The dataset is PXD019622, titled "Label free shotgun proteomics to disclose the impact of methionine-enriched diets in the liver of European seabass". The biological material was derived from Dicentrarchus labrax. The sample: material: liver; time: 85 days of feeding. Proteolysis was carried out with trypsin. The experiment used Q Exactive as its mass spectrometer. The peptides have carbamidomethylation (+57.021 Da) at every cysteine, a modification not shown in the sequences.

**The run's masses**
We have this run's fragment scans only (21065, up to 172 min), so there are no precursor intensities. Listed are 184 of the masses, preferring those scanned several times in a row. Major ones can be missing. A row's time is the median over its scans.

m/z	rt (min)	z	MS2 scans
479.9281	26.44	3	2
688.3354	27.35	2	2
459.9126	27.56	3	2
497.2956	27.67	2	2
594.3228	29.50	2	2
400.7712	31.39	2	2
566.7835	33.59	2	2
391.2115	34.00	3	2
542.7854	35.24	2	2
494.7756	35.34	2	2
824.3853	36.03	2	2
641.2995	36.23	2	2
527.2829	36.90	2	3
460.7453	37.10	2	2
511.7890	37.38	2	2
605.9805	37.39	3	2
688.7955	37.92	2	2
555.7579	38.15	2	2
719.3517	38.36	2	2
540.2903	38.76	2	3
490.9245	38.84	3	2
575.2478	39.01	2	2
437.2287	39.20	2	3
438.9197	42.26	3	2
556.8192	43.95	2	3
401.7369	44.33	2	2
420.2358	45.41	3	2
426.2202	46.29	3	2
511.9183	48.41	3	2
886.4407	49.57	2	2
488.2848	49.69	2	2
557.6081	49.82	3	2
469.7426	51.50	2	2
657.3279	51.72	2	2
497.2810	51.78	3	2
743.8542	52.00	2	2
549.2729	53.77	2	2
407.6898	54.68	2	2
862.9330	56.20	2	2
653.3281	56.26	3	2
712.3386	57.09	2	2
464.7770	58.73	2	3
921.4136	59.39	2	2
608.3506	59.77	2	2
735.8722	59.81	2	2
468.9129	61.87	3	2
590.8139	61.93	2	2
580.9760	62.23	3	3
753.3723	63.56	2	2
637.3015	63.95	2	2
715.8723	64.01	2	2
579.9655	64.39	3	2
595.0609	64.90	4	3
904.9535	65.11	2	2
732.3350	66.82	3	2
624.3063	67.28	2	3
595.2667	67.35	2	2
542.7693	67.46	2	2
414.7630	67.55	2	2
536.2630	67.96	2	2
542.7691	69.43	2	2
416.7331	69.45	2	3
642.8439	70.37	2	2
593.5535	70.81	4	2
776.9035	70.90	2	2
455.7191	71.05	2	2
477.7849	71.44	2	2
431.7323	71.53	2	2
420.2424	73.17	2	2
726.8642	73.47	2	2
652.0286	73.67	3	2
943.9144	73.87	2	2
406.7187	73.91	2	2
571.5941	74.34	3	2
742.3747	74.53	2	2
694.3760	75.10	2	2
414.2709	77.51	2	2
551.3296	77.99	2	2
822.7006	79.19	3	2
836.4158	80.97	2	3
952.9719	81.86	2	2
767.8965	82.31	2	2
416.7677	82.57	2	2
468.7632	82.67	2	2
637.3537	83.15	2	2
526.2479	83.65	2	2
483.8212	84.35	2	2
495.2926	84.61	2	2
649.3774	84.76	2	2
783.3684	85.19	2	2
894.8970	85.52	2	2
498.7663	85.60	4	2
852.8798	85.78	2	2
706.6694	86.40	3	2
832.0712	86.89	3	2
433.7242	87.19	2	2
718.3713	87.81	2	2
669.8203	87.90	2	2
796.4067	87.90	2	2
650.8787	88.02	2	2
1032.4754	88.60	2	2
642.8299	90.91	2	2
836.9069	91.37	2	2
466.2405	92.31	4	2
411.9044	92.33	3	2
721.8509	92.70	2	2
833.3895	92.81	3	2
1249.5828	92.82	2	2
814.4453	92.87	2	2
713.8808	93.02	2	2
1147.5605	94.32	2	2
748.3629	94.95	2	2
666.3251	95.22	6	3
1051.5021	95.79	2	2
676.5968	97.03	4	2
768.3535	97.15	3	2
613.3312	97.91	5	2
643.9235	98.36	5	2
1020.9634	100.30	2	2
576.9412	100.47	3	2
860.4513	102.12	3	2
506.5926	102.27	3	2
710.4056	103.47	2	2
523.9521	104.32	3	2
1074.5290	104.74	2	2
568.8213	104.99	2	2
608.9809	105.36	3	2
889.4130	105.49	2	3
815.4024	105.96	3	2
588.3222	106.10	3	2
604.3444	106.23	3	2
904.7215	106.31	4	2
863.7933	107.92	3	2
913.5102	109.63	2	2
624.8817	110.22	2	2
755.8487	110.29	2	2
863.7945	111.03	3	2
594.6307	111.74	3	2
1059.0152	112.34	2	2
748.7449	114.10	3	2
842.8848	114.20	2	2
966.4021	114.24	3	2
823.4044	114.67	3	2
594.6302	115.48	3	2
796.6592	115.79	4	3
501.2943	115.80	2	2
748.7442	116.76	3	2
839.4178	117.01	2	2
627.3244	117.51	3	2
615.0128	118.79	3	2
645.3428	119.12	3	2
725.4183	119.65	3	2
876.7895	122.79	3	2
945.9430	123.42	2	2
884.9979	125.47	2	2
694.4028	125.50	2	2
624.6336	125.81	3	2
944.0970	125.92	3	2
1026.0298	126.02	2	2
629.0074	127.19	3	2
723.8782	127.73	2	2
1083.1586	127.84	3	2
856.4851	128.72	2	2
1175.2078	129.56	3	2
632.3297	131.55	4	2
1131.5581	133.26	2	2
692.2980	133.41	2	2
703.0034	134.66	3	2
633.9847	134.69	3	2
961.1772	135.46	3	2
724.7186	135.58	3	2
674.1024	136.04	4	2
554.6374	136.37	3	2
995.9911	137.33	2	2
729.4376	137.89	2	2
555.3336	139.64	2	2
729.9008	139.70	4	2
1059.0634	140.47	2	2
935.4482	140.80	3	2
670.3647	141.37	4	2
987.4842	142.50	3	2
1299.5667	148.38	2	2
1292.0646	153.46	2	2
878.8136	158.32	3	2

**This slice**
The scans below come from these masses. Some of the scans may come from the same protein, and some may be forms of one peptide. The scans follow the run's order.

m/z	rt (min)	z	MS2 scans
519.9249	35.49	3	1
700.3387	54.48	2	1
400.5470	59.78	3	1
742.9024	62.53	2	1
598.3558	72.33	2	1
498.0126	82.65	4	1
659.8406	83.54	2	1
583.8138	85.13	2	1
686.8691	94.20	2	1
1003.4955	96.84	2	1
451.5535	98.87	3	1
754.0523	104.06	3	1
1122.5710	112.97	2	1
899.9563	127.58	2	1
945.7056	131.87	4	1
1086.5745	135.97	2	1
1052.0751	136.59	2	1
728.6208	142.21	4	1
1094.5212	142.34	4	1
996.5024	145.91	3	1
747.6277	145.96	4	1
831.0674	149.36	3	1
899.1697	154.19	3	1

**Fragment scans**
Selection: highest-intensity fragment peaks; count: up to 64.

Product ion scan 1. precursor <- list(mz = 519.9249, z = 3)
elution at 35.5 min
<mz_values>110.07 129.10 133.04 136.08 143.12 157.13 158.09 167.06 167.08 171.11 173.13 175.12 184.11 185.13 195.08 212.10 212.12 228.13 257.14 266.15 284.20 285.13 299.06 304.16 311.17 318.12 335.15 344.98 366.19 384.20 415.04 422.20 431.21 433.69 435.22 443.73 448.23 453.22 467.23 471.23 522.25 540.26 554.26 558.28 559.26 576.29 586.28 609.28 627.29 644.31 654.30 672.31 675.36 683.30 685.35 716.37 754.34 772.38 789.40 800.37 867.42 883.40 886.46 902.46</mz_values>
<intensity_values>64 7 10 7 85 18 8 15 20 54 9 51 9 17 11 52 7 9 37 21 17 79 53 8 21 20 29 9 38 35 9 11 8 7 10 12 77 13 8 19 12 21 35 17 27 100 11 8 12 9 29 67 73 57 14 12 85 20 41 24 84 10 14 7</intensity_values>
Assignments: 175.12 -> y1 +R, 335.15 -> y2 +C, 448.23 -> y3 +L, 576.29 -> y4 +Q, 675.36 -> y5 +V, 789.40 -> y6 +N, 886.46 -> y7 +P, 443.73 -> y7(2+), 285.13 -> b2 +HF, 384.20 -> b3 +V, 471.23 -> b4 +S, 672.31 -> b6 +SN, 883.40 -> b8 +PN, 158.09 -> y1-17, 318.12 -> y2-17, 431.21 -> y3-17, 559.26 -> y4-17, 772.38 -> y6-17, 435.22 -> y7-17(2+), 366.19 -> b3-18, 453.22 -> b4-18, 540.26 -> b5-18, 654.30 -> b6-18, 433.69 -> b8-17(2+), 257.14 -> a2, 644.31 -> a6, 184.11 -> internal NP-28, 212.10 -> internal NP, 228.13 -> internal VQ, 311.17 -> internal PNV, 110.07 -> imm. H, 133.04 -> imm. C(cam)
Match: HFVSSNPNVQLCR
Chance of being right: 99%
Protein: Fatty acid synthase (A0A8C4H7B7)
Probably mixed in: AVLAESYER [z=2] - 171.11 -> b2, 284.20 -> b3, 304.16 -> y2, 467.23 -> y3, 554.26 -> y4, 683.30 -> y5, 754.34 -> y6, 867.42 -> y7

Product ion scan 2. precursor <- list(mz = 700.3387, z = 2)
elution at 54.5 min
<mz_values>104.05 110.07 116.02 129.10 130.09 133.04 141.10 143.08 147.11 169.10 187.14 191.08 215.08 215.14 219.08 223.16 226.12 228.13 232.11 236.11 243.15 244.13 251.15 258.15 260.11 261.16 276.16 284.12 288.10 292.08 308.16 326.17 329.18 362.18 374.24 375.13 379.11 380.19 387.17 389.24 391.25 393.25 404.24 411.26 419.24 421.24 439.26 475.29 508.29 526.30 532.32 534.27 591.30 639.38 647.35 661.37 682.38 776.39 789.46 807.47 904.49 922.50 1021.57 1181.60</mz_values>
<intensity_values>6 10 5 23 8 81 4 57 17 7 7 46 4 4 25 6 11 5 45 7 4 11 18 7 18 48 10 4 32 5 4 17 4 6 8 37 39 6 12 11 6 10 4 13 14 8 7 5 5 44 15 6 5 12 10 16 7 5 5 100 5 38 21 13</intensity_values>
Assignments: 147.11 -> y1 +K, 276.16 -> y2 +E, 389.24 -> y3 +L, 526.30 -> y4 +H, 639.38 -> y5 +I, 807.47 -> y7 +PA, 404.24 -> y7(2+), 922.50 -> y8 +D, 1021.57 -> y9 +V, 1181.60 -> y10 +C, 591.30 -> y10(2+), 219.08 -> b2 +SM, 379.11 -> b3 +C, 129.10 -> y1-18, 130.09 -> y1-17, 258.15 -> y2-18, 508.29 -> y4-18, 789.46 -> y7-18, 904.49 -> y8-18, 191.08 -> a2, 141.10 -> internal PA-28, 169.10 -> internal PA, 223.16 -> internal IH-28, 232.11 -> internal CV-28, 251.15 -> internal IH, 260.11 -> internal CV, 284.12 -> internal DPA, 292.08 -> internal MC, 362.18 -> internal HLE-18, 375.13 -> internal CVD, 380.19 -> internal HLE, 419.24 -> internal PAIH, 532.32 -> internal PAIHL, 661.37 -> internal PAIHLE, 104.05 -> imm. M, 110.07 -> imm. H, 133.04 -> imm. C(cam)
Match: SMCVDPAIHLEK
Chance of being right: 99%
Protein: Fatty acid synthase (A0A8C4H7B7)

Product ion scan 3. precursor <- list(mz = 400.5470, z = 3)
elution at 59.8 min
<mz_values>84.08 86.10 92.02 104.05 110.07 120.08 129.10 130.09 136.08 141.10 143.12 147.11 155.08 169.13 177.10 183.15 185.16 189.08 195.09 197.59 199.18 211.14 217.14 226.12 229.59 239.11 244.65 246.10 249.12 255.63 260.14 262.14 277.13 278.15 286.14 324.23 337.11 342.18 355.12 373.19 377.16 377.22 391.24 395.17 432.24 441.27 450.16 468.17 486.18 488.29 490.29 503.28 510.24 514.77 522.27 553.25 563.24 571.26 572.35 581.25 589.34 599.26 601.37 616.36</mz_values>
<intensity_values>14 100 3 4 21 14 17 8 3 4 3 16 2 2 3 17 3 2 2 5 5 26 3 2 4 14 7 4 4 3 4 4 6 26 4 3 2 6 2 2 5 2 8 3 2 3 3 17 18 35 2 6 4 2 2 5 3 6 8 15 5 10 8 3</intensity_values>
Assignments: 147.11 -> y1 +K, 278.15 -> y2 +M, 391.24 -> y3 +L, 488.29 -> y4 +P, 244.65 -> y4(2+), 601.37 -> y5 +L, 239.11 -> b2 +HT, 486.18 -> b4 +CS, 599.26 -> b5 +I, 129.10 -> y1-18, 130.09 -> y1-17, 260.14 -> y2-18, 468.17 -> b4-18, 581.25 -> b5-18, 571.26 -> a5, 183.15 -> internal LP-28, 211.14 -> internal LP, 324.23 -> internal ILP, 342.18 -> internal PLM, 84.08 -> imm. K-17, 86.10 -> imm. L/I, 104.05 -> imm. M, 110.07 -> imm. H
Match: HTCSILPLMK
Chance of being right: 99%
Protein: Fatty acid synthase (A0A8C4H7B7)
Probably mixed in: APGFAHLAGLDK [z=3] - 226.12 -> b3, 262.14 -> y2, 373.19 -> b4, 432.24 -> y4, 503.28 -> y5, 616.36 -> y6

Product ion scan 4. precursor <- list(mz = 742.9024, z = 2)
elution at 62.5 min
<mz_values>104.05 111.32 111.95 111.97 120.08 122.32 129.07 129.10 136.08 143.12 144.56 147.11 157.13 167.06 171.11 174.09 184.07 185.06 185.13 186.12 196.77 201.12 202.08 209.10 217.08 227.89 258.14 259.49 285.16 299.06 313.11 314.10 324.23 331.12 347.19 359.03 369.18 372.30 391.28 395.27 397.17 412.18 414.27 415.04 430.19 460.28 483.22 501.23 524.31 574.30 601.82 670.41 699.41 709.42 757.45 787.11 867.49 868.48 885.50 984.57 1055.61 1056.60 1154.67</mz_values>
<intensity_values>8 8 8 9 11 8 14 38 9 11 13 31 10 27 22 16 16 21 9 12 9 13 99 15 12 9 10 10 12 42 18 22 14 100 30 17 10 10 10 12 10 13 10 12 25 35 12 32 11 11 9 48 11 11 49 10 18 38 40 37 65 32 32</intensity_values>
Assignments: 147.11 -> y1 +K, 347.19 -> y3 +AE, 460.28 -> y4 +L, 670.41 -> y6 +PI, 757.45 -> y7 +S, 885.50 -> y8 +Q, 984.57 -> y9 +V, 1055.61 -> y10 +A, 1154.67 -> y11 +V, 202.08 -> b2 +NS, 331.12 -> b3 +E, 430.19 -> b4 +V, 501.23 -> b5 +A, 129.10 -> y1-18, 258.14 -> y2-18, 867.49 -> y8-18, 868.48 -> y8-17, 184.07 -> b2-18, 185.06 -> b2-17, 313.11 -> b3-18, 314.10 -> b3-17, 412.18 -> b4-18, 483.22 -> b5-18, 174.09 -> a2, 143.12 -> internal VA-28, 157.13 -> internal LA-28, 171.11 -> internal VA, 185.13 -> internal LA, 217.08 -> internal SE, 324.23 -> internal PIL, 395.27 -> internal PILA, 524.31 -> internal PILAE
Match: NSEVAVQSPILAEK
Chance of being right: 99%
Protein: Protein transport protein Sec31A (SEC31A, E6ZHJ5)

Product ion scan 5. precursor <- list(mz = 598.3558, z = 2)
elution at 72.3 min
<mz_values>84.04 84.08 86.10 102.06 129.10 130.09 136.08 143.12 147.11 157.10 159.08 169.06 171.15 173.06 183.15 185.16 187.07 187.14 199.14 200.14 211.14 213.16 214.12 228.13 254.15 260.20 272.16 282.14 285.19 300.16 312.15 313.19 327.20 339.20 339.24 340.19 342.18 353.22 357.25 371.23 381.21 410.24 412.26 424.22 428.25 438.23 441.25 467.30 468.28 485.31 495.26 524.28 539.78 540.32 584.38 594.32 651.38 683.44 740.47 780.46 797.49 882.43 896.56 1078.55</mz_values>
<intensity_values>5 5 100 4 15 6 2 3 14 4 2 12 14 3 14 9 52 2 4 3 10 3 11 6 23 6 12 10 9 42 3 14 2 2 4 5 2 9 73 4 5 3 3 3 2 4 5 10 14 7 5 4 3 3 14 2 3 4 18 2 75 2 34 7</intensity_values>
Assignments: 147.11 -> y1 +K, 260.20 -> y2 +L, 357.25 -> y3 +P, 485.31 -> y4 +Q, 584.38 -> y5 +V, 683.44 -> y6 +V, 740.47 -> y7 +G, 797.49 -> y8 +G, 896.56 -> y9 +V, 187.07 -> b2 +EG, 300.16 -> b3 +I, 129.10 -> y1-18, 130.09 -> y1-17, 339.24 -> y3-18, 467.30 -> y4-18, 468.28 -> y4-17, 780.46 -> y8-17, 169.06 -> b2-18, 282.14 -> b3-18, 381.21 -> b4-18, 438.23 -> b5-18, 495.26 -> b6-18, 594.32 -> b7-18, 102.06 -> a1, 159.08 -> a2, 272.16 -> a3, 157.10 -> internal VG, 171.15 -> internal VV-28, 183.15 -> internal PL-28, 185.16 -> internal IV-28, 199.14 -> internal VV, 200.14 -> internal VQ-28, 211.14 -> internal PL, 213.16 -> internal IV, 214.12 -> internal VGG, 228.13 -> internal VQ, 313.19 -> internal VGGV, 327.20 -> internal VVQ, 339.20 -> internal QPL, 84.04 -> imm. E-18, 84.08 -> imm. K-17, 86.10 -> imm. L/I
Match: EGIVGGVVQPLK
Chance of being right: 99%
Protein: Fatty acid synthase (A0A8C4H7B7)

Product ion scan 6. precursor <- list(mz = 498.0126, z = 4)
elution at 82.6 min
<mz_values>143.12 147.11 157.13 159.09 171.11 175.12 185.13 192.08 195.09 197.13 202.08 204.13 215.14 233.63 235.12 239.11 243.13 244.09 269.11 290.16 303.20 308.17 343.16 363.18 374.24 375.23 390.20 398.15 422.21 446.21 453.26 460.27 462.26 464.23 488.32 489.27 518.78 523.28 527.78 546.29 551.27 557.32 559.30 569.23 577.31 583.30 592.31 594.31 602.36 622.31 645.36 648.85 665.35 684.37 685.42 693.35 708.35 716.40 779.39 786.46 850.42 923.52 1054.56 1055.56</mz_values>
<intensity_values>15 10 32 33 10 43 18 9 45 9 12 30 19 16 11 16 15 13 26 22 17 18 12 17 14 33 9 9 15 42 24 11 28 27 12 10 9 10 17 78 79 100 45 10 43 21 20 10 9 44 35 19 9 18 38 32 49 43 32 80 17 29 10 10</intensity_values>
Assignments: 175.12 -> y1 +R, 460.27 -> y3 +WV, 557.32 -> y4 +P, 685.42 -> y5 +K, 786.46 -> y6 +T, 923.52 -> y7 +H, 462.26 -> y7(2+), 1054.56 -> y8 +M, 527.78 -> y8(2+), 592.31 -> y9(2+) +E, 648.85 -> y10(2+) +L, 684.37 -> y11(2+) +A, 195.09 -> b2 +HG, 308.17 -> b3 +L, 551.27 -> b5 +WG, 622.31 -> b6 +A, 693.35 -> b7 +A, 453.26 -> y7-18(2+), 518.78 -> y8-18(2+), 583.30 -> y9-18(2+), 290.16 -> b3-18, 708.35 -> b13-17(2+), 523.28 -> a5, 594.31 -> a6, 665.35 -> a7, 143.12 -> internal GL-28, 157.13 -> internal AL-28, 171.11 -> internal GL, 185.13 -> internal AL, 215.14 -> internal LE-28, 239.11 -> internal HT, 243.13 -> internal LE, 269.11 -> internal MH, 398.15 -> internal EMH, 159.09 -> imm. W, 1055.56 -> y8+i
Match: HGLWGAALEMHTKPWVR
Chance of being right: 99%
Protein: Hcy-binding domain-containing protein (A0A8C4NYQ9)

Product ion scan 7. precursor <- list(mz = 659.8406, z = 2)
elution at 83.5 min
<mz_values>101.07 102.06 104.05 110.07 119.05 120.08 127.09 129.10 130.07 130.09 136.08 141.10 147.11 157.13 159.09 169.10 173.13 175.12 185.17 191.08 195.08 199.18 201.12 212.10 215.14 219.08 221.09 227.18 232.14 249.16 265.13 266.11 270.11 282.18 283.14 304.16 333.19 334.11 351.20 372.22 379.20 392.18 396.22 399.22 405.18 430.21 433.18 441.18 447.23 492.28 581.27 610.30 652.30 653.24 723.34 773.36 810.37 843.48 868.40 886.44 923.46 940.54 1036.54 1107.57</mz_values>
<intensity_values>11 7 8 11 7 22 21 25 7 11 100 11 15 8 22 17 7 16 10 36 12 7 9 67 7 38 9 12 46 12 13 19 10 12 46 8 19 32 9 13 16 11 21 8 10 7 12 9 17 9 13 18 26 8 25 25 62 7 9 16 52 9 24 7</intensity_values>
Assignments: 175.12 -> y1 +R, 232.14 -> y2 +G, 581.27 -> y5 +SFD, 652.30 -> y6 +A, 723.34 -> y7 +A, 810.37 -> y8 +S, 923.46 -> y9 +L, 1036.54 -> y10 +L, 212.10 -> b2 +NP, 283.14 -> b3 +A, 396.22 -> b4 +L, 195.08 -> b2-17, 265.13 -> b3-18, 266.11 -> b3-17, 379.20 -> b4-17, 492.28 -> b5-17, 141.10 -> internal PA-28, 169.10 -> internal PA, 173.13 -> internal LS-28, 199.18 -> internal LL-28, 201.12 -> internal LS, 227.18 -> internal LL, 282.18 -> internal PAL, 120.08 -> imm. F
Match: NPALLSAASFDGR
Chance of being right: 99%
Protein: Protein transport protein Sec31A (SEC31A, E6ZHJ5)

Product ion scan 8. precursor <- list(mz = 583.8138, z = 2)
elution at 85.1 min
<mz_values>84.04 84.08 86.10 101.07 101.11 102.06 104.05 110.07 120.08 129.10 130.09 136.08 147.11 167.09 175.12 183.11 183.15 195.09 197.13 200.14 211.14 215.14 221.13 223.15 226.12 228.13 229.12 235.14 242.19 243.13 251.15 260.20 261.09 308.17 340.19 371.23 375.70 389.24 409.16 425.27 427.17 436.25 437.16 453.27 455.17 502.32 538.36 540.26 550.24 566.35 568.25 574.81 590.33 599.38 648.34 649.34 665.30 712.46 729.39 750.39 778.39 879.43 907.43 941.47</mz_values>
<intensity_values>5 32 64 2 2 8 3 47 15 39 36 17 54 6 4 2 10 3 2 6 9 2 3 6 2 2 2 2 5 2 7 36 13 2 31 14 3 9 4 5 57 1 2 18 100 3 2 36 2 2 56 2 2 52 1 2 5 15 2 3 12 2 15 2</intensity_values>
Assignments: 147.11 -> y1 +K, 260.20 -> y2 +L, 243.13 -> b2 +EI, 340.19 -> b3 +P, 907.43 -> b8, 129.10 -> y1-18, 130.09 -> y1-17, 242.19 -> y2-18, 102.06 -> a1, 215.14 -> a2, 574.81 -> precursor-18(2+), 665.30 -> internal PAEHMV, 84.04 -> imm. E-18, 84.08 -> imm. K-17, 86.10 -> imm. L/I, 101.11 -> imm. K, 104.05 -> imm. M, 110.07 -> imm. H
Match: EIPAEHMVLK
Chance of being right: 85%
Protein: Protein transport protein Sec31A (SEC31A, E6ZHJ5)

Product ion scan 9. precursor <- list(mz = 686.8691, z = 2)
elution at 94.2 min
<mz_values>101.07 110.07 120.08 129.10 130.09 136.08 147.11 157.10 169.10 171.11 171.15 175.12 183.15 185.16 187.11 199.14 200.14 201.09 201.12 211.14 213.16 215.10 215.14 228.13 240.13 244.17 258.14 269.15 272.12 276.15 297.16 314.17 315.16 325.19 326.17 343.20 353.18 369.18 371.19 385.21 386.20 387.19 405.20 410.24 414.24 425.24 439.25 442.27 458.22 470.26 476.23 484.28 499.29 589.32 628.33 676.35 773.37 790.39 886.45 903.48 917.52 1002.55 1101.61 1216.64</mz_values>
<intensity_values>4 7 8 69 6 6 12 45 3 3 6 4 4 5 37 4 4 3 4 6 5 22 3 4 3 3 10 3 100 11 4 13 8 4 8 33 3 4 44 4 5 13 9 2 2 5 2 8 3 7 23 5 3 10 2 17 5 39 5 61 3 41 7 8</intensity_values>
Assignments: 147.11 -> y1 +K, 276.15 -> y2 +E, 405.20 -> y3 +E, 476.23 -> y4 +A, 589.32 -> y5 +L, 676.35 -> y6 +S, 790.39 -> y7 +N, 903.48 -> y8 +L, 1002.55 -> y9 +V, 1101.61 -> y10 +V, 1216.64 -> y11 +D, 157.10 -> b2 +GV, 272.12 -> b3 +D, 371.19 -> b4 +V, 470.26 -> b5 +V, 130.09 -> y1-17, 258.14 -> y2-18, 387.19 -> y3-18, 458.22 -> y4-18, 773.37 -> y7-17, 886.45 -> y8-17, 353.18 -> b4-18, 129.10 -> a2, 343.20 -> a4, 442.27 -> a5, 171.15 -> internal VV-28, 185.16 -> internal VL-28, 187.11 -> internal VD-28, 199.14 -> internal VV, 200.14 -> internal LN-28, 201.09 -> internal AE, 201.12 -> internal SL, 213.16 -> internal VL, 215.10 -> internal VD, 228.13 -> internal LN, 297.16 -> internal LNS-18, 314.17 -> internal VDV, 315.16 -> internal LNS, 386.20 -> internal NSLA, 414.24 -> internal VLNS
Match: GVDVVLNSLAEEK
Chance of being right: 99%
Protein: Fatty acid synthase (A0A8C4H7B7)

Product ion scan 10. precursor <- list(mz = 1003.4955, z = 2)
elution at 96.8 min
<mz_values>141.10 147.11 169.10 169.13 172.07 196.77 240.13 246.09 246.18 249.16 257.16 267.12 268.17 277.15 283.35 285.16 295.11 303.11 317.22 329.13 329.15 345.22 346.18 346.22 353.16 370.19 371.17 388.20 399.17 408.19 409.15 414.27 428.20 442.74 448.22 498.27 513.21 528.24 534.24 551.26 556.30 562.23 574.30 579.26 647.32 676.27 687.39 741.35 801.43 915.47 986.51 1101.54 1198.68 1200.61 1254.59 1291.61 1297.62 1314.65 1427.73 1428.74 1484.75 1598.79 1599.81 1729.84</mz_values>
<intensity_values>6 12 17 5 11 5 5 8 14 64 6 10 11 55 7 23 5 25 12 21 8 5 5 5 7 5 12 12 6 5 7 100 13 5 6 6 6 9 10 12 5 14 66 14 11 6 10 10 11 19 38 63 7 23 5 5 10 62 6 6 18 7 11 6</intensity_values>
Assignments: 147.11 -> y1 +K, 246.18 -> y2 +V, 317.22 -> y3 +A, 414.27 -> y4 +P, 574.30 -> y5 +C, 687.39 -> y6 +I, 801.43 -> y7 +N, 915.47 -> y8 +N, 986.51 -> y9 +A, 1101.54 -> y10 +D, 1200.61 -> y11 +V, 1314.65 -> y12 +N, 1427.73 -> y13 +I, 1484.75 -> y14 +G, 1598.79 -> y15 +N, 1729.84 -> y16 +M, 277.15 -> b2 +IY, 408.19 -> b3 +M, 579.26 -> b5 +NG, 1297.62 -> y12-17, 562.23 -> b5-17, 249.16 -> a2, 551.26 -> a5, 141.10 -> internal PA-28, 169.10 -> internal PA, 172.07 -> internal NG, 246.09 -> internal MN, 267.12 -> internal YM-28, 268.17 -> internal PAV, 285.16 -> internal NGI, 295.11 -> internal YM, 303.11 -> internal MNG, 329.13 -> internal CPA, 329.15 -> internal NVD, 371.17 -> internal ICP, 409.15 -> internal YMN, 428.20 -> internal CPAV
Match: IYMNGINVDANNICPAVK
Chance of being right: 99%
Protein: Fatty acid synthase (A0A8C4H7B7)

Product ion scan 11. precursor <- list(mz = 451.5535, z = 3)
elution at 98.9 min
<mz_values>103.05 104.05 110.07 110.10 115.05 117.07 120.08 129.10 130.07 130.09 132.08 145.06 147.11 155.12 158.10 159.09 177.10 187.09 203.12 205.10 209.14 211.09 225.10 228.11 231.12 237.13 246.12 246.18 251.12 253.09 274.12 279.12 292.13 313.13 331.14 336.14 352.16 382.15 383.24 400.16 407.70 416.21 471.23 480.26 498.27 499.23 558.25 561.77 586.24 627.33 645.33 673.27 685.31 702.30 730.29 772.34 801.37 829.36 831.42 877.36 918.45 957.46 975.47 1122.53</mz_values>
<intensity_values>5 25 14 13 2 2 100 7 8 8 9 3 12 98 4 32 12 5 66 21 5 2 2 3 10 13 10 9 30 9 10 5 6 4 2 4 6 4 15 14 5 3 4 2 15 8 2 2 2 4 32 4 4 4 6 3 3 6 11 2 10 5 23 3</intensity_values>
Assignments: 147.11 -> y1 +K, 246.18 -> y2 +V, 383.24 -> y3 +H, 498.27 -> y4 +D, 645.33 -> y5 +F, 831.42 -> y6 +W, 416.21 -> y6(2+), 918.45 -> y7 +S, 975.47 -> y8 +G, 1122.53 -> y9 +F, 561.77 -> y9(2+), 231.12 -> b2 +VM, 129.10 -> y1-18, 130.09 -> y1-17, 480.26 -> y4-18, 627.33 -> y5-18, 407.70 -> y6-17(2+), 957.46 -> y8-18, 203.12 -> a2, 117.07 -> internal GS-28, 145.06 -> internal GS, 177.10 -> internal FG-28, 205.10 -> internal FG, 209.14 -> internal HV-28, 225.10 -> internal DH-28, 237.13 -> internal HV, 246.12 -> internal SW-28, 251.12 -> internal MF-28, 253.09 -> internal DH, 274.12 -> internal SW, 279.12 -> internal MF, 292.13 -> internal FGS, 313.13 -> internal GSW-18, 331.14 -> internal GSW, 336.14 -> internal MFG, 352.16 -> internal DHV, 400.16 -> internal FDH, 499.23 -> internal FDHV, 586.24 -> internal WFDH, 104.05 -> imm. M, 110.07 -> imm. H, 120.08 -> imm. F, 159.09 -> imm. W
Match: VMFGSWFDHVK
Chance of being right: 99%
Protein: Sulfotransferase (LOC127373582, A0A8C4HRN8)

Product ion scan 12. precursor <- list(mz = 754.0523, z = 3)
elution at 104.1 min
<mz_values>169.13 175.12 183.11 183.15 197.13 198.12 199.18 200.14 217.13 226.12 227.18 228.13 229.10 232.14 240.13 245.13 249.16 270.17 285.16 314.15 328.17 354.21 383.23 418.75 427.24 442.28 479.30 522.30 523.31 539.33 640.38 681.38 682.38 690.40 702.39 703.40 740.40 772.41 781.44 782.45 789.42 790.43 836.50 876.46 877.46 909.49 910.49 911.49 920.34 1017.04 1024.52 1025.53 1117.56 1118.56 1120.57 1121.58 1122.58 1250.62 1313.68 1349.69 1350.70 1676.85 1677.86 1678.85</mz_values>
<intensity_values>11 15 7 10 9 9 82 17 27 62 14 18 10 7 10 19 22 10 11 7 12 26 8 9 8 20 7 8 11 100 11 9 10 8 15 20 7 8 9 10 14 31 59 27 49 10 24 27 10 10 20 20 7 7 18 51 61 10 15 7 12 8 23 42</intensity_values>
Assignments: 175.12 -> y1 +R, 740.40 -> y6, 1117.56 -> y9 +TFE, 1313.68 -> y11 +PV, 228.13 -> b2 +NL, 285.16 -> b3 +G, 200.14 -> a2, 1118.56 -> y9+i
Match: NLGVVM(+15.99)DTTPVTFEDVTIHR
Chance of being right: 90%
Protein: Fatty acid synthase (A0A8C4H7B7)

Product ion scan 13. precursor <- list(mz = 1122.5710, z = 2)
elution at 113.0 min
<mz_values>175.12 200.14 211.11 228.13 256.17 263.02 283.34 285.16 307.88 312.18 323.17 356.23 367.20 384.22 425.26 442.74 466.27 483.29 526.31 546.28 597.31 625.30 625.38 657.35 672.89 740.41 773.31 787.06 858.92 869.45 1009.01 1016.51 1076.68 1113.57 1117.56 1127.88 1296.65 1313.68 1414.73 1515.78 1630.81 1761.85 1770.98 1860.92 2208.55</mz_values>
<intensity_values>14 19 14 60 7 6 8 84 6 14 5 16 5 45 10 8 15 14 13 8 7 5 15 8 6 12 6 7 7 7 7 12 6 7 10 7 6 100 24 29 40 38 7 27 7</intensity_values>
Relative to scan 12, the neutral mass is about 16.01 Da lighter. The peaks in common include that scan's b2, b3, y1, y6, y9 and y11.
Assignments: 175.12 -> y1 +R, 312.18 -> y2 +H, 425.26 -> y3 +I, 526.31 -> y4 +T, 625.38 -> y5 +V, 740.41 -> y6 +D, 869.45 -> y7 +E, 1016.51 -> y8 +F, 1117.56 -> y9 +T, 1313.68 -> y11 +PV, 657.35 -> y11(2+), 1414.73 -> y12 +T, 1515.78 -> y13 +T, 1630.81 -> y14 +D, 1761.85 -> y15 +M, 1860.92 -> y16 +V, 1009.01 -> y18(2+) +GV, 228.13 -> b2 +NL, 285.16 -> b3 +G, 384.22 -> b4 +V, 483.29 -> b5 +V, 211.11 -> b2-17, 367.20 -> b4-17, 466.27 -> b5-17, 597.31 -> b6-17, 200.14 -> a2, 356.23 -> a4, 1113.57 -> precursor-18(2+), 256.17 -> internal GVV
Match: NLGVVMDTTPVTFEDVTIHR
Chance of being right: 99%
Protein: Fatty acid synthase (A0A8C4H7B7)

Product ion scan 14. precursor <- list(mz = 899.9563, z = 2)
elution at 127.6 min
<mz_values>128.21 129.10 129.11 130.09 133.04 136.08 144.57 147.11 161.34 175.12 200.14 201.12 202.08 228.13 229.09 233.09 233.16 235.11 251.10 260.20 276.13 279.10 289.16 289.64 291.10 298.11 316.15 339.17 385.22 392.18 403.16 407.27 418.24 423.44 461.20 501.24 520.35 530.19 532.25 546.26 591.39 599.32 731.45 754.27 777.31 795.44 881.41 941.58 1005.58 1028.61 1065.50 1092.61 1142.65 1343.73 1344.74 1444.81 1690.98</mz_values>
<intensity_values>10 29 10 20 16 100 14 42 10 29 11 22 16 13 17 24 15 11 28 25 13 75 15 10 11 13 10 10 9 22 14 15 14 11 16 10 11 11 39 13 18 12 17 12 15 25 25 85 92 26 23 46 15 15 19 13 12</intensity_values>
Assignments: 147.11 -> y1 +K, 260.20 -> y2 +L, 407.27 -> y3 +F, 520.35 -> y4 +L, 591.39 -> y5 +A, 795.44 -> y7 +GM(+15.99), 1005.58 -> y9 +PL, 1092.61 -> y10 +S, 279.10 -> b2 +YD, 392.18 -> b3 +L, 129.10 -> y1-18, 130.09 -> y1-17, 731.45 -> y7-64, 941.58 -> y9-64, 1028.61 -> y10-64, 1142.65 -> y11-64, 1343.73 -> y13-64, 461.20 -> b4-18, 777.31 -> b7-17, 251.10 -> a2, 201.12 -> internal LS, 202.08 -> internal SN, 229.09 -> internal NN, 316.15 -> internal DLS, 599.32 -> internal PLGM(+15.99)AL, 136.08 -> imm. Y, 1344.74 -> y13-64+i
Match: YDLSNNSPLGM(+15.99)ALFLK
Chance of being right: 99%
Protein: Fatty acid synthase (A0A8C4H7B7)

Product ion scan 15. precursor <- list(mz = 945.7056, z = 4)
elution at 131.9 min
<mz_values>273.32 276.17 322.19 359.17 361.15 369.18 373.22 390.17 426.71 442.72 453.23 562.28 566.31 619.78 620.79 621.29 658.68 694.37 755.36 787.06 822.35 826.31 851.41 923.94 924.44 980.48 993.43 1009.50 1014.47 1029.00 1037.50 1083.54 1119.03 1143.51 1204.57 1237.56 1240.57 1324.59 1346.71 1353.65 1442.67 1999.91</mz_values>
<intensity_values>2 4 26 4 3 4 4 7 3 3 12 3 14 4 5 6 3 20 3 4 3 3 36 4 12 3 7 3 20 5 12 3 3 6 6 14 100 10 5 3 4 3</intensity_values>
Assignments: 276.17 -> y2 +TR, 851.41 -> y7, 1014.47 -> y8 +Y, 1143.51 -> y9 +E, 1240.57 -> y10 +P, 620.79 -> y10(2+), 1353.65 -> y11 +L, 322.19 -> b3 +AHL, 453.23 -> b4 +M, 566.31 -> b5 +I, 694.37 -> b6 +Q, 1346.71 -> b12, 923.94 -> b16(2+), 980.48 -> b17(2+) +L, 1037.50 -> b19(2+) +GG, 1119.03 -> b20(2+) +Y, 1029.00 -> b19-17(2+), 1204.57 -> b22-17(2+), 390.17 -> internal PEY, 621.29 -> y10(2+)+i, 924.44 -> b16(2+)+i
Match: AHLMIQPLGFHTPECNLGGYTSLPEYPFAMETR as its M+2 isotope
Chance of being right: 90%
Protein: Hcy-binding domain-containing protein (A0A8C4NYQ9)

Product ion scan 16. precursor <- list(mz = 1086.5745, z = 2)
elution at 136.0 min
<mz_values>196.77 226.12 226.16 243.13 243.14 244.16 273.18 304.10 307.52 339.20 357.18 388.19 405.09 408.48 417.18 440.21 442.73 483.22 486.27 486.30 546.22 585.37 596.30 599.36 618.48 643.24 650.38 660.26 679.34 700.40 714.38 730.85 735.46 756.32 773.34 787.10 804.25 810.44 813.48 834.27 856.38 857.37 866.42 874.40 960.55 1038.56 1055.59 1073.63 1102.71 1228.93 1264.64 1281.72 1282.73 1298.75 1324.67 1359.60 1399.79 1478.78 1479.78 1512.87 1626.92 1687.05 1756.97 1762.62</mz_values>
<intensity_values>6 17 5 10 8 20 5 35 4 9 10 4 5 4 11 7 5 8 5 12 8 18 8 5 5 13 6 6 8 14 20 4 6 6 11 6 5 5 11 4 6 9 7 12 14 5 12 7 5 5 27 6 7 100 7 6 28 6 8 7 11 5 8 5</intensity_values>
Assignments: 244.16 -> y2 +PK, 486.30 -> y4 +NK, 585.37 -> y5 +V, 700.40 -> y6 +D, 813.48 -> y7 +L, 960.55 -> y8 +F, 1073.63 -> y9 +L, 1298.75 -> y11 +PQ, 1399.79 -> y12 +T, 1512.87 -> y13 +L, 1626.92 -> y14 +N, 304.10 -> b3 +DGM, 417.18 -> b4 +L, 546.22 -> b5 +E, 660.26 -> b6 +N, 773.34 -> b7 +L, 874.40 -> b8 +T, 226.16 -> y2-18, 1281.72 -> y11-17, 643.24 -> b6-17, 756.32 -> b7-17, 856.38 -> b8-18, 857.37 -> b8-17, 226.12 -> internal PQ, 243.13 -> internal LE, 243.14 -> internal NK, 339.20 -> internal PQL, 357.18 -> internal LEN, 486.27 -> internal PQLF, 599.36 -> internal PQLFL, 714.38 -> internal PQLFLD, 1282.73 -> y11-17+i
Match: DGMLENLTPQLFLDVNKPK
Chance of being right: 99%
Protein: Fatty acid synthase (A0A8C4H7B7)

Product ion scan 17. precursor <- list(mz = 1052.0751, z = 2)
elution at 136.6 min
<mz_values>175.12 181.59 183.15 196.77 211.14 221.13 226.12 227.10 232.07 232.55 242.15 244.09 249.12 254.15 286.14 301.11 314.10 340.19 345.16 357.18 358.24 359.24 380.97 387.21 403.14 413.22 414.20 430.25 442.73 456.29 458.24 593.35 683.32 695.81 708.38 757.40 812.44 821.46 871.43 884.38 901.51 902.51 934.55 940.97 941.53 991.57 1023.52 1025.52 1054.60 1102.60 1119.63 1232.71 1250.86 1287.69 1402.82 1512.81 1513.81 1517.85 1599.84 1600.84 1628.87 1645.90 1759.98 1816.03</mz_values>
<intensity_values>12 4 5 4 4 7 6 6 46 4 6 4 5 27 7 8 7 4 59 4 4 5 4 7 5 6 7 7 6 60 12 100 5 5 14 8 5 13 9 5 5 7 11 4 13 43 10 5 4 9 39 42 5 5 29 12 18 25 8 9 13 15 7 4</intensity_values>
Assignments: 175.12 -> y1 +R, 359.24 -> y3 +AL, 456.29 -> y4 +P, 593.35 -> y5 +H, 708.38 -> y6 +D, 821.46 -> y7 +L, 934.55 -> y8 +L, 991.57 -> y9 +G, 1119.63 -> y10 +Q, 1232.71 -> y11 +L, 1402.82 -> y13 +GL, 1517.85 -> y14 +D, 1645.90 -> y15 +Q, 232.07 -> b2 +AC, 345.16 -> b3 +L, 458.24 -> b4 +L, 871.43 -> b8, 1102.60 -> y10-17, 1628.87 -> y15-17, 683.32 -> b6-18, 430.25 -> a4, 242.15 -> internal LQ, 244.09 -> internal QD, 286.14 -> internal DGL, 301.11 -> internal QDG, 357.18 -> internal LQD, 387.21 -> internal CLL, 414.20 -> internal LQDG
Match: ACLLQDGLLQGLLDHPALR
Chance of being right: 99%
Protein: Fatty acid synthase (A0A8C4H7B7)

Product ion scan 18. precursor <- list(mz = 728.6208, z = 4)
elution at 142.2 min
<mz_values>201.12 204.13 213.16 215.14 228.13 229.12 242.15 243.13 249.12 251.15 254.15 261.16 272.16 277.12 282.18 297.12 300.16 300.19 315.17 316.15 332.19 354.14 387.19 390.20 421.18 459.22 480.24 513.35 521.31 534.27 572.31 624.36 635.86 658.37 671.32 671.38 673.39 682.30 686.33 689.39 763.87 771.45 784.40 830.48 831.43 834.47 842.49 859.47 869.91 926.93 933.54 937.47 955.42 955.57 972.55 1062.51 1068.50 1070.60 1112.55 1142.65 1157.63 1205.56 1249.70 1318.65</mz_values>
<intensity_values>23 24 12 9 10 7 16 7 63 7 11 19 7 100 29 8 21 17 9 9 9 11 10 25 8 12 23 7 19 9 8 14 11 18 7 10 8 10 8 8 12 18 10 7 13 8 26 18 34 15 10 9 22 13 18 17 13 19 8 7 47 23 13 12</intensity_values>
Assignments: 204.13 -> y2 +GK, 480.24 -> y4 +FE, 682.30 -> y6 +SD, 955.42 -> y8 +CL, 1068.50 -> y9 +I, 1205.56 -> y10 +H, 1318.65 -> y11 +L, 763.87 -> y13(2+) +AH, 869.91 -> y15(2+) +PD, 926.93 -> y16(2+) +N, 1062.51 -> y19(2+) +GTL, 277.12 -> b2 +FE, 390.20 -> b3 +I, 689.39 -> b6 +VSL, 315.17 -> y3-18, 316.15 -> y3-17, 671.38 -> b6-18, 249.12 -> a2, 201.12 -> internal SL, 213.16 -> internal IV, 215.14 -> internal TL, 228.13 -> internal LN, 243.13 -> internal EI, 251.15 -> internal HL, 254.15 -> internal GTL-18, 272.16 -> internal GTL, 282.18 -> internal IVS-18, 300.19 -> internal IVS, 421.18 -> internal PDAH, 534.27 -> internal PDAHL, 671.32 -> internal PDAHLH
Match: FEIVSLVGTLNPDAHLHICLSDFEGK
Chance of being right: 99%
Protein: PPC domain-containing protein (LOC127368665, A0A8C4FAV6)

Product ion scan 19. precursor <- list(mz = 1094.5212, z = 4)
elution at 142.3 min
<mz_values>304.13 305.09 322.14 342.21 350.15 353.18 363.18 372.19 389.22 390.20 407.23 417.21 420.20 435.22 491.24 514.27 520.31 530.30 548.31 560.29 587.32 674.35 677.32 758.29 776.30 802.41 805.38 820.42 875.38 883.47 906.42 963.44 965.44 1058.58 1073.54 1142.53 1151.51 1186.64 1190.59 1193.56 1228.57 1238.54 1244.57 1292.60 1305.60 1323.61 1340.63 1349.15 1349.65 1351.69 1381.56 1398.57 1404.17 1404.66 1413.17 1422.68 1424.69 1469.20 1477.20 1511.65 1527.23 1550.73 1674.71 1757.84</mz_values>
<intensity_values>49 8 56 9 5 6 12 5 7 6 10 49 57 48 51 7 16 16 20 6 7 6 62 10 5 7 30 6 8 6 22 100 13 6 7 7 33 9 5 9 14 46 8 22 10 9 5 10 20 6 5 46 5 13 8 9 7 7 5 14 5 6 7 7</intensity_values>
Assignments: 363.18 -> y3 +MGR, 420.20 -> y4 +G, 491.24 -> y5 +A, 677.32 -> y6 +W, 805.38 -> y7 +Q, 906.42 -> y8 +T, 963.44 -> y9 +G, 1151.51 -> y11 +GM, 1238.54 -> y12 +S, 1398.57 -> y13 +C, 1511.65 -> y14 +I, 1674.71 -> y15 +Y, 1142.53 -> y20(2+), 1228.57 -> y22(2+) +AT, 1292.60 -> y23(2+) +Q, 1349.15 -> y24(2+) +L, 1413.17 -> y25(2+) +Q, 1477.20 -> y26(2+) +Q, 322.14 -> b3 +GYT, 435.22 -> b4 +L, 548.31 -> b5 +I, 820.42 -> b8 +GSQ, 1323.61 -> b13, 1422.68 -> b14 +V, 1550.73 -> b15 +Q, 1340.63 -> y24-17(2+), 1404.17 -> y25-18(2+), 304.13 -> b3-18, 417.21 -> b4-18, 530.30 -> b5-18, 587.32 -> b6-18, 674.35 -> b7-18, 802.41 -> b8-18, 1305.60 -> b13-18, 1404.66 -> b14-18, 407.23 -> a4, 520.31 -> a5, 305.09 -> internal CSG, 350.15 -> internal WY, 560.29 -> internal PLWY, 1349.65 -> y24(2+)+i
Match: GYTLIGSQSDATEVQQLQATGRPLWYICSGMGTQWAGMGR
Chance of being right: 99%
Protein: Fatty acid synthase (A0A8C4H7B7)

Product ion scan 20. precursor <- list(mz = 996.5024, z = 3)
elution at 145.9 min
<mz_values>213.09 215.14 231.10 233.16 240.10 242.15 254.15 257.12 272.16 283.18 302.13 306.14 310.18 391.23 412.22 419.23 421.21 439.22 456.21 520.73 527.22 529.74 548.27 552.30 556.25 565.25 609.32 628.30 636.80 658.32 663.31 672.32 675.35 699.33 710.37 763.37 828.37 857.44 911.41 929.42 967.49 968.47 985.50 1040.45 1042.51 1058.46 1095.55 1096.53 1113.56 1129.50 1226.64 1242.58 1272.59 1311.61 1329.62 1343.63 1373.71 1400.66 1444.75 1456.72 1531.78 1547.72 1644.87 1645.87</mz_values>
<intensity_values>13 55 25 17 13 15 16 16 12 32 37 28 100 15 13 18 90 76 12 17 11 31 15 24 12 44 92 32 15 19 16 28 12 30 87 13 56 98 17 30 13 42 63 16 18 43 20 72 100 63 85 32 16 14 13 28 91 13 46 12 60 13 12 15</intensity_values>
Assignments: 310.18 -> y2 +YK, 439.22 -> y3 +E, 552.30 -> y4 +I, 609.32 -> y5 +G, 710.37 -> y6 +T, 857.44 -> y7 +F, 985.50 -> y8 +Q, 1113.56 -> y9 +Q, 1226.64 -> y10 +I, 1373.71 -> y11 +F, 1444.75 -> y12 +A, 1531.78 -> y13 +S, 1644.87 -> y14 +L, 215.14 -> b2 +LT, 1042.51 -> b10, 1272.59 -> b12 +TE, 636.80 -> b12(2+), 1343.63 -> b13 +A, 672.32 -> b13(2+), 1456.72 -> b14 +L, 421.21 -> y3-18, 967.49 -> y8-18, 968.47 -> y8-17, 1095.55 -> y9-18, 1096.53 -> y9-17, 548.27 -> y9-18(2+), 663.31 -> b13-18(2+), 763.37 -> b15-18(2+), 213.09 -> internal ET-18, 231.10 -> internal ET, 242.15 -> internal IQ, 254.15 -> internal ALS-18, 257.12 -> internal QQ, 272.16 -> internal ALS, 283.18 -> internal PGK, 302.13 -> internal AET, 306.14 -> internal SAF, 412.22 -> internal PGKE, 419.23 -> internal LSAF, 628.30 -> internal PGKESE, 1645.87 -> y14+i
Match: LTPGKESEAETEALSAFIQQFTGIEYK
Chance of being right: 99%
Protein: Fatty acid synthase (A0A8C4H7B7)

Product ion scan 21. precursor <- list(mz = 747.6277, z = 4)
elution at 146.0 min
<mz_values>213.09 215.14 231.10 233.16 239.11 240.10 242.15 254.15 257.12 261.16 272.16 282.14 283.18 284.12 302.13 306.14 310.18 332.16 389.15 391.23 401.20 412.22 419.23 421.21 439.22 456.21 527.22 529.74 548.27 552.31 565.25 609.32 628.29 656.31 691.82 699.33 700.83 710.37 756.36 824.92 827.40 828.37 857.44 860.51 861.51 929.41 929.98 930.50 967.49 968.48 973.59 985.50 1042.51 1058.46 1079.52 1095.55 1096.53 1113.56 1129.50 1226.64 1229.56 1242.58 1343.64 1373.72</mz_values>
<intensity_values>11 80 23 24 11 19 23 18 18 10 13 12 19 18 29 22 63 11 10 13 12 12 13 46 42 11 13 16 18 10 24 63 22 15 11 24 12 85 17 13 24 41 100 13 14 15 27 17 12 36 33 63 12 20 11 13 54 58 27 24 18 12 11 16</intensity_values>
Same neutral mass as scan 20, in a different charge state and at about the same time. Recurring here: scan 20's y4, y5, y6, y7, y8, y9, y10 and y11.
Assignments: 310.18 -> y2 +YK, 439.22 -> y3 +E, 552.31 -> y4 +I, 609.32 -> y5 +G, 710.37 -> y6 +T, 857.44 -> y7 +F, 985.50 -> y8 +Q, 1113.56 -> y9 +Q, 1226.64 -> y10 +I, 1373.72 -> y11 +F, 215.14 -> b2 +LT, 1042.51 -> b10, 1343.64 -> b13 +TEA, 421.21 -> y3-18, 967.49 -> y8-18, 968.48 -> y8-17, 1095.55 -> y9-18, 1096.53 -> y9-17, 548.27 -> y9-18(2+), 628.29 -> b12-17(2+), 213.09 -> internal ET-18, 231.10 -> internal ET, 233.16 -> internal FI-28, 242.15 -> internal IQ, 254.15 -> internal ALS-18, 257.12 -> internal QQ, 261.16 -> internal FI, 272.16 -> internal ALS, 283.18 -> internal PGK, 284.12 -> internal AET-18, 302.13 -> internal AET, 306.14 -> internal SAF, 401.20 -> internal EALS, 412.22 -> internal PGKE, 419.23 -> internal LSAF
Match: LTPGKESEAETEALSAFIQQFTGIEYK
Chance of being right: 99%
Protein: Fatty acid synthase (A0A8C4H7B7)

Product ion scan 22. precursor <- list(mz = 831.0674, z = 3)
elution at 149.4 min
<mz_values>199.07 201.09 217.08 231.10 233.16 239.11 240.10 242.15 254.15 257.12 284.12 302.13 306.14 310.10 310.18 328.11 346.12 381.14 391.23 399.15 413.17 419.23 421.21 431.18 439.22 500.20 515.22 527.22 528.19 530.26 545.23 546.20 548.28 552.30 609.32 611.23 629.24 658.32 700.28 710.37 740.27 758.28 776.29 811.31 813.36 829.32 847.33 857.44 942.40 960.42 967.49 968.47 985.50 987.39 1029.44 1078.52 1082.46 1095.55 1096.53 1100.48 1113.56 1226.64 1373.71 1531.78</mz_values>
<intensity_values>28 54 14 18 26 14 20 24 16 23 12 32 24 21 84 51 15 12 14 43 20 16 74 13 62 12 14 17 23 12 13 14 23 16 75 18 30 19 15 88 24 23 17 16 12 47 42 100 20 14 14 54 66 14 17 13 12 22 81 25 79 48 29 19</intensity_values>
Relative to scan 21, the neutral mass is about 496.30 Da lighter. The peaks in common include scan 21's y4, y5, y6, y7, y8, y9, y10 and y11. Moved by the same mass: that scan's b10 to 546.20 (b5 here), b13 to 847.33 (b8 here).
Assignments: 310.18 -> y2 +YK, 439.22 -> y3 +E, 552.30 -> y4 +I, 609.32 -> y5 +G, 710.37 -> y6 +T, 857.44 -> y7 +F, 985.50 -> y8 +Q, 1113.56 -> y9 +Q, 1226.64 -> y10 +I, 1373.71 -> y11 +F, 1531.78 -> y13 +SA, 217.08 -> b2 +ES, 346.12 -> b3 +E, 546.20 -> b5 +AE, 776.29 -> b7 +TE, 847.33 -> b8 +A, 960.42 -> b9 +L, 421.21 -> y3-18, 967.49 -> y8-18, 968.47 -> y8-17, 1095.55 -> y9-18, 1096.53 -> y9-17, 548.28 -> y9-18(2+), 199.07 -> b2-18, 328.11 -> b3-18, 399.15 -> b4-18, 528.19 -> b5-18, 629.24 -> b6-18, 758.28 -> b7-18, 829.32 -> b8-18, 942.40 -> b9-18, 1029.44 -> b10-18, 1100.48 -> b11-18, 201.09 -> internal EA, 231.10 -> internal ET, 242.15 -> internal IQ, 257.12 -> internal QQ, 284.12 -> internal AET-18, 302.13 -> internal AET, 306.14 -> internal SAF, 419.23 -> internal LSAF, 431.18 -> internal EAET
Match: ESEAETEALSAFIQQFTGIEYK
Chance of being right: 99%
Protein: Fatty acid synthase (A0A8C4H7B7)

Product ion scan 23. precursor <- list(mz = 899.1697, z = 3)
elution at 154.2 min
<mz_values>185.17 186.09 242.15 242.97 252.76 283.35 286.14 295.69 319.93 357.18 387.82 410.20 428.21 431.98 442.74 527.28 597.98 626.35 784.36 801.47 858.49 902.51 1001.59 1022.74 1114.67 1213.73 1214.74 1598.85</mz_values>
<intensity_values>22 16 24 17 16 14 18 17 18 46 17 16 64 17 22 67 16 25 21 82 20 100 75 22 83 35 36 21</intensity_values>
Assignments: 801.47 -> y7, 902.51 -> y8 +T, 1001.59 -> y9 +V, 1114.67 -> y10 +L, 1213.73 -> y11 +V, 286.14 -> b3 +ADV, 357.18 -> b4 +A, 428.21 -> b5 +A, 527.28 -> b6 +V, 626.35 -> b7 +V, 410.20 -> b5-18, 186.09 -> internal AN, 242.15 -> internal VAA, 1214.74 -> y11+i
Match: ADVAAVVMQEGLANLVLVTPAMTLLR
Chance of being right: 90%
Protein: Protein pelota homolog (pelo, A0A8P4KBG5)

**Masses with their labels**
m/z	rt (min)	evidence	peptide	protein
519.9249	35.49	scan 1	HFVSSNPNVQLCR	Fatty acid synthase (A0A8C4H7B7)
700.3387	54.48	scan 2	SMCVDPAIHLEK	Fatty acid synthase (A0A8C4H7B7)
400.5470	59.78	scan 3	HTCSILPLMK	Fatty acid synthase (A0A8C4H7B7)
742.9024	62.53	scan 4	NSEVAVQSPILAEK	SEC31A
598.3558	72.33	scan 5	EGIVGGVVQPLK	Fatty acid synthase (A0A8C4H7B7)
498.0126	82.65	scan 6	HGLWGAALEMHTKPWVR	Hcy-binding domain-containing protein (A0A8C4NYQ9)
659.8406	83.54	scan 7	NPALLSAASFDGR	SEC31A
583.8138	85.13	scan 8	EIPAEHMVLK	SEC31A
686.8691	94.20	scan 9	GVDVVLNSLAEEK	Fatty acid synthase (A0A8C4H7B7)
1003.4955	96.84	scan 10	IYMNGINVDANNICPAVK	Fatty acid synthase (A0A8C4H7B7)
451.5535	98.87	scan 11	VMFGSWFDHVK	Sulfotransferase (A0A8C4HRN8)
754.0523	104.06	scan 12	NLGVVM(+15.99)DTTPVTFEDVTIHR	Fatty acid synthase (A0A8C4H7B7)
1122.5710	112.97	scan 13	NLGVVMDTTPVTFEDVTIHR	Fatty acid synthase (A0A8C4H7B7)
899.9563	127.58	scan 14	YDLSNNSPLGM(+15.99)ALFLK	Fatty acid synthase (A0A8C4H7B7)
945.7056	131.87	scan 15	AHLMIQPLGFHTPECNLGGYTSLPEYPFAMETR as its M+2 isotope	Hcy-binding domain-containing protein (A0A8C4NYQ9)
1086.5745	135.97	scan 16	DGMLENLTPQLFLDVNKPK	Fatty acid synthase (A0A8C4H7B7)
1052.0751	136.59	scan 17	ACLLQDGLLQGLLDHPALR	Fatty acid synthase (A0A8C4H7B7)
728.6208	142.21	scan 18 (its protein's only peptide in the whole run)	FEIVSLVGTLNPDAHLHICLSDFEGK	PPC domain-containing protein (A0A8C4FAV6) (rests on one peptide)
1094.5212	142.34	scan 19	GYTLIGSQSDATEVQQLQATGRPLWYICSGMGTQWAGMGR	Fatty acid synthase (A0A8C4H7B7)
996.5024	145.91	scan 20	LTPGKESEAETEALSAFIQQFTGIEYK	Fatty acid synthase (A0A8C4H7B7)
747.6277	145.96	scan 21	LTPGKESEAETEALSAFIQQFTGIEYK	Fatty acid synthase (A0A8C4H7B7)
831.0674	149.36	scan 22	ESEAETEALSAFIQQFTGIEYK	Fatty acid synthase (A0A8C4H7B7)
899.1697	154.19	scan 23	ADVAAVVMQEGLANLVLVTPAMTLLR	pelo

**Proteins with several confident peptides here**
- Scans 1, 2, 3, 5, 9, 10, 12, 13, 14, 16, 17, 19, 20, 21 and 22: 13 peptides of Fatty acid synthase (A0A8C4H7B7). These scans cover residues 505-544, 813-822, 839-856, 939-958, 1094-1105, 1236-1254, 1584-1596, 1771-1783, 1803-1818, 1847-1858, 2008-2026 and 2383-2409 of its 2539 residues.
- Scans 4, 7 and 8: 3 peptides of Protein transport protein Sec31A (SEC31A, E6ZHJ5). These scans cover residues 314-326, 736-749 and 1111-1120 of its 1220 residues.
- Scans 6 and 15: 2 peptides of Hcy-binding domain-containing protein (A0A8C4NYQ9). These scans cover residues 239-271 and 325-341 of its 388 residues.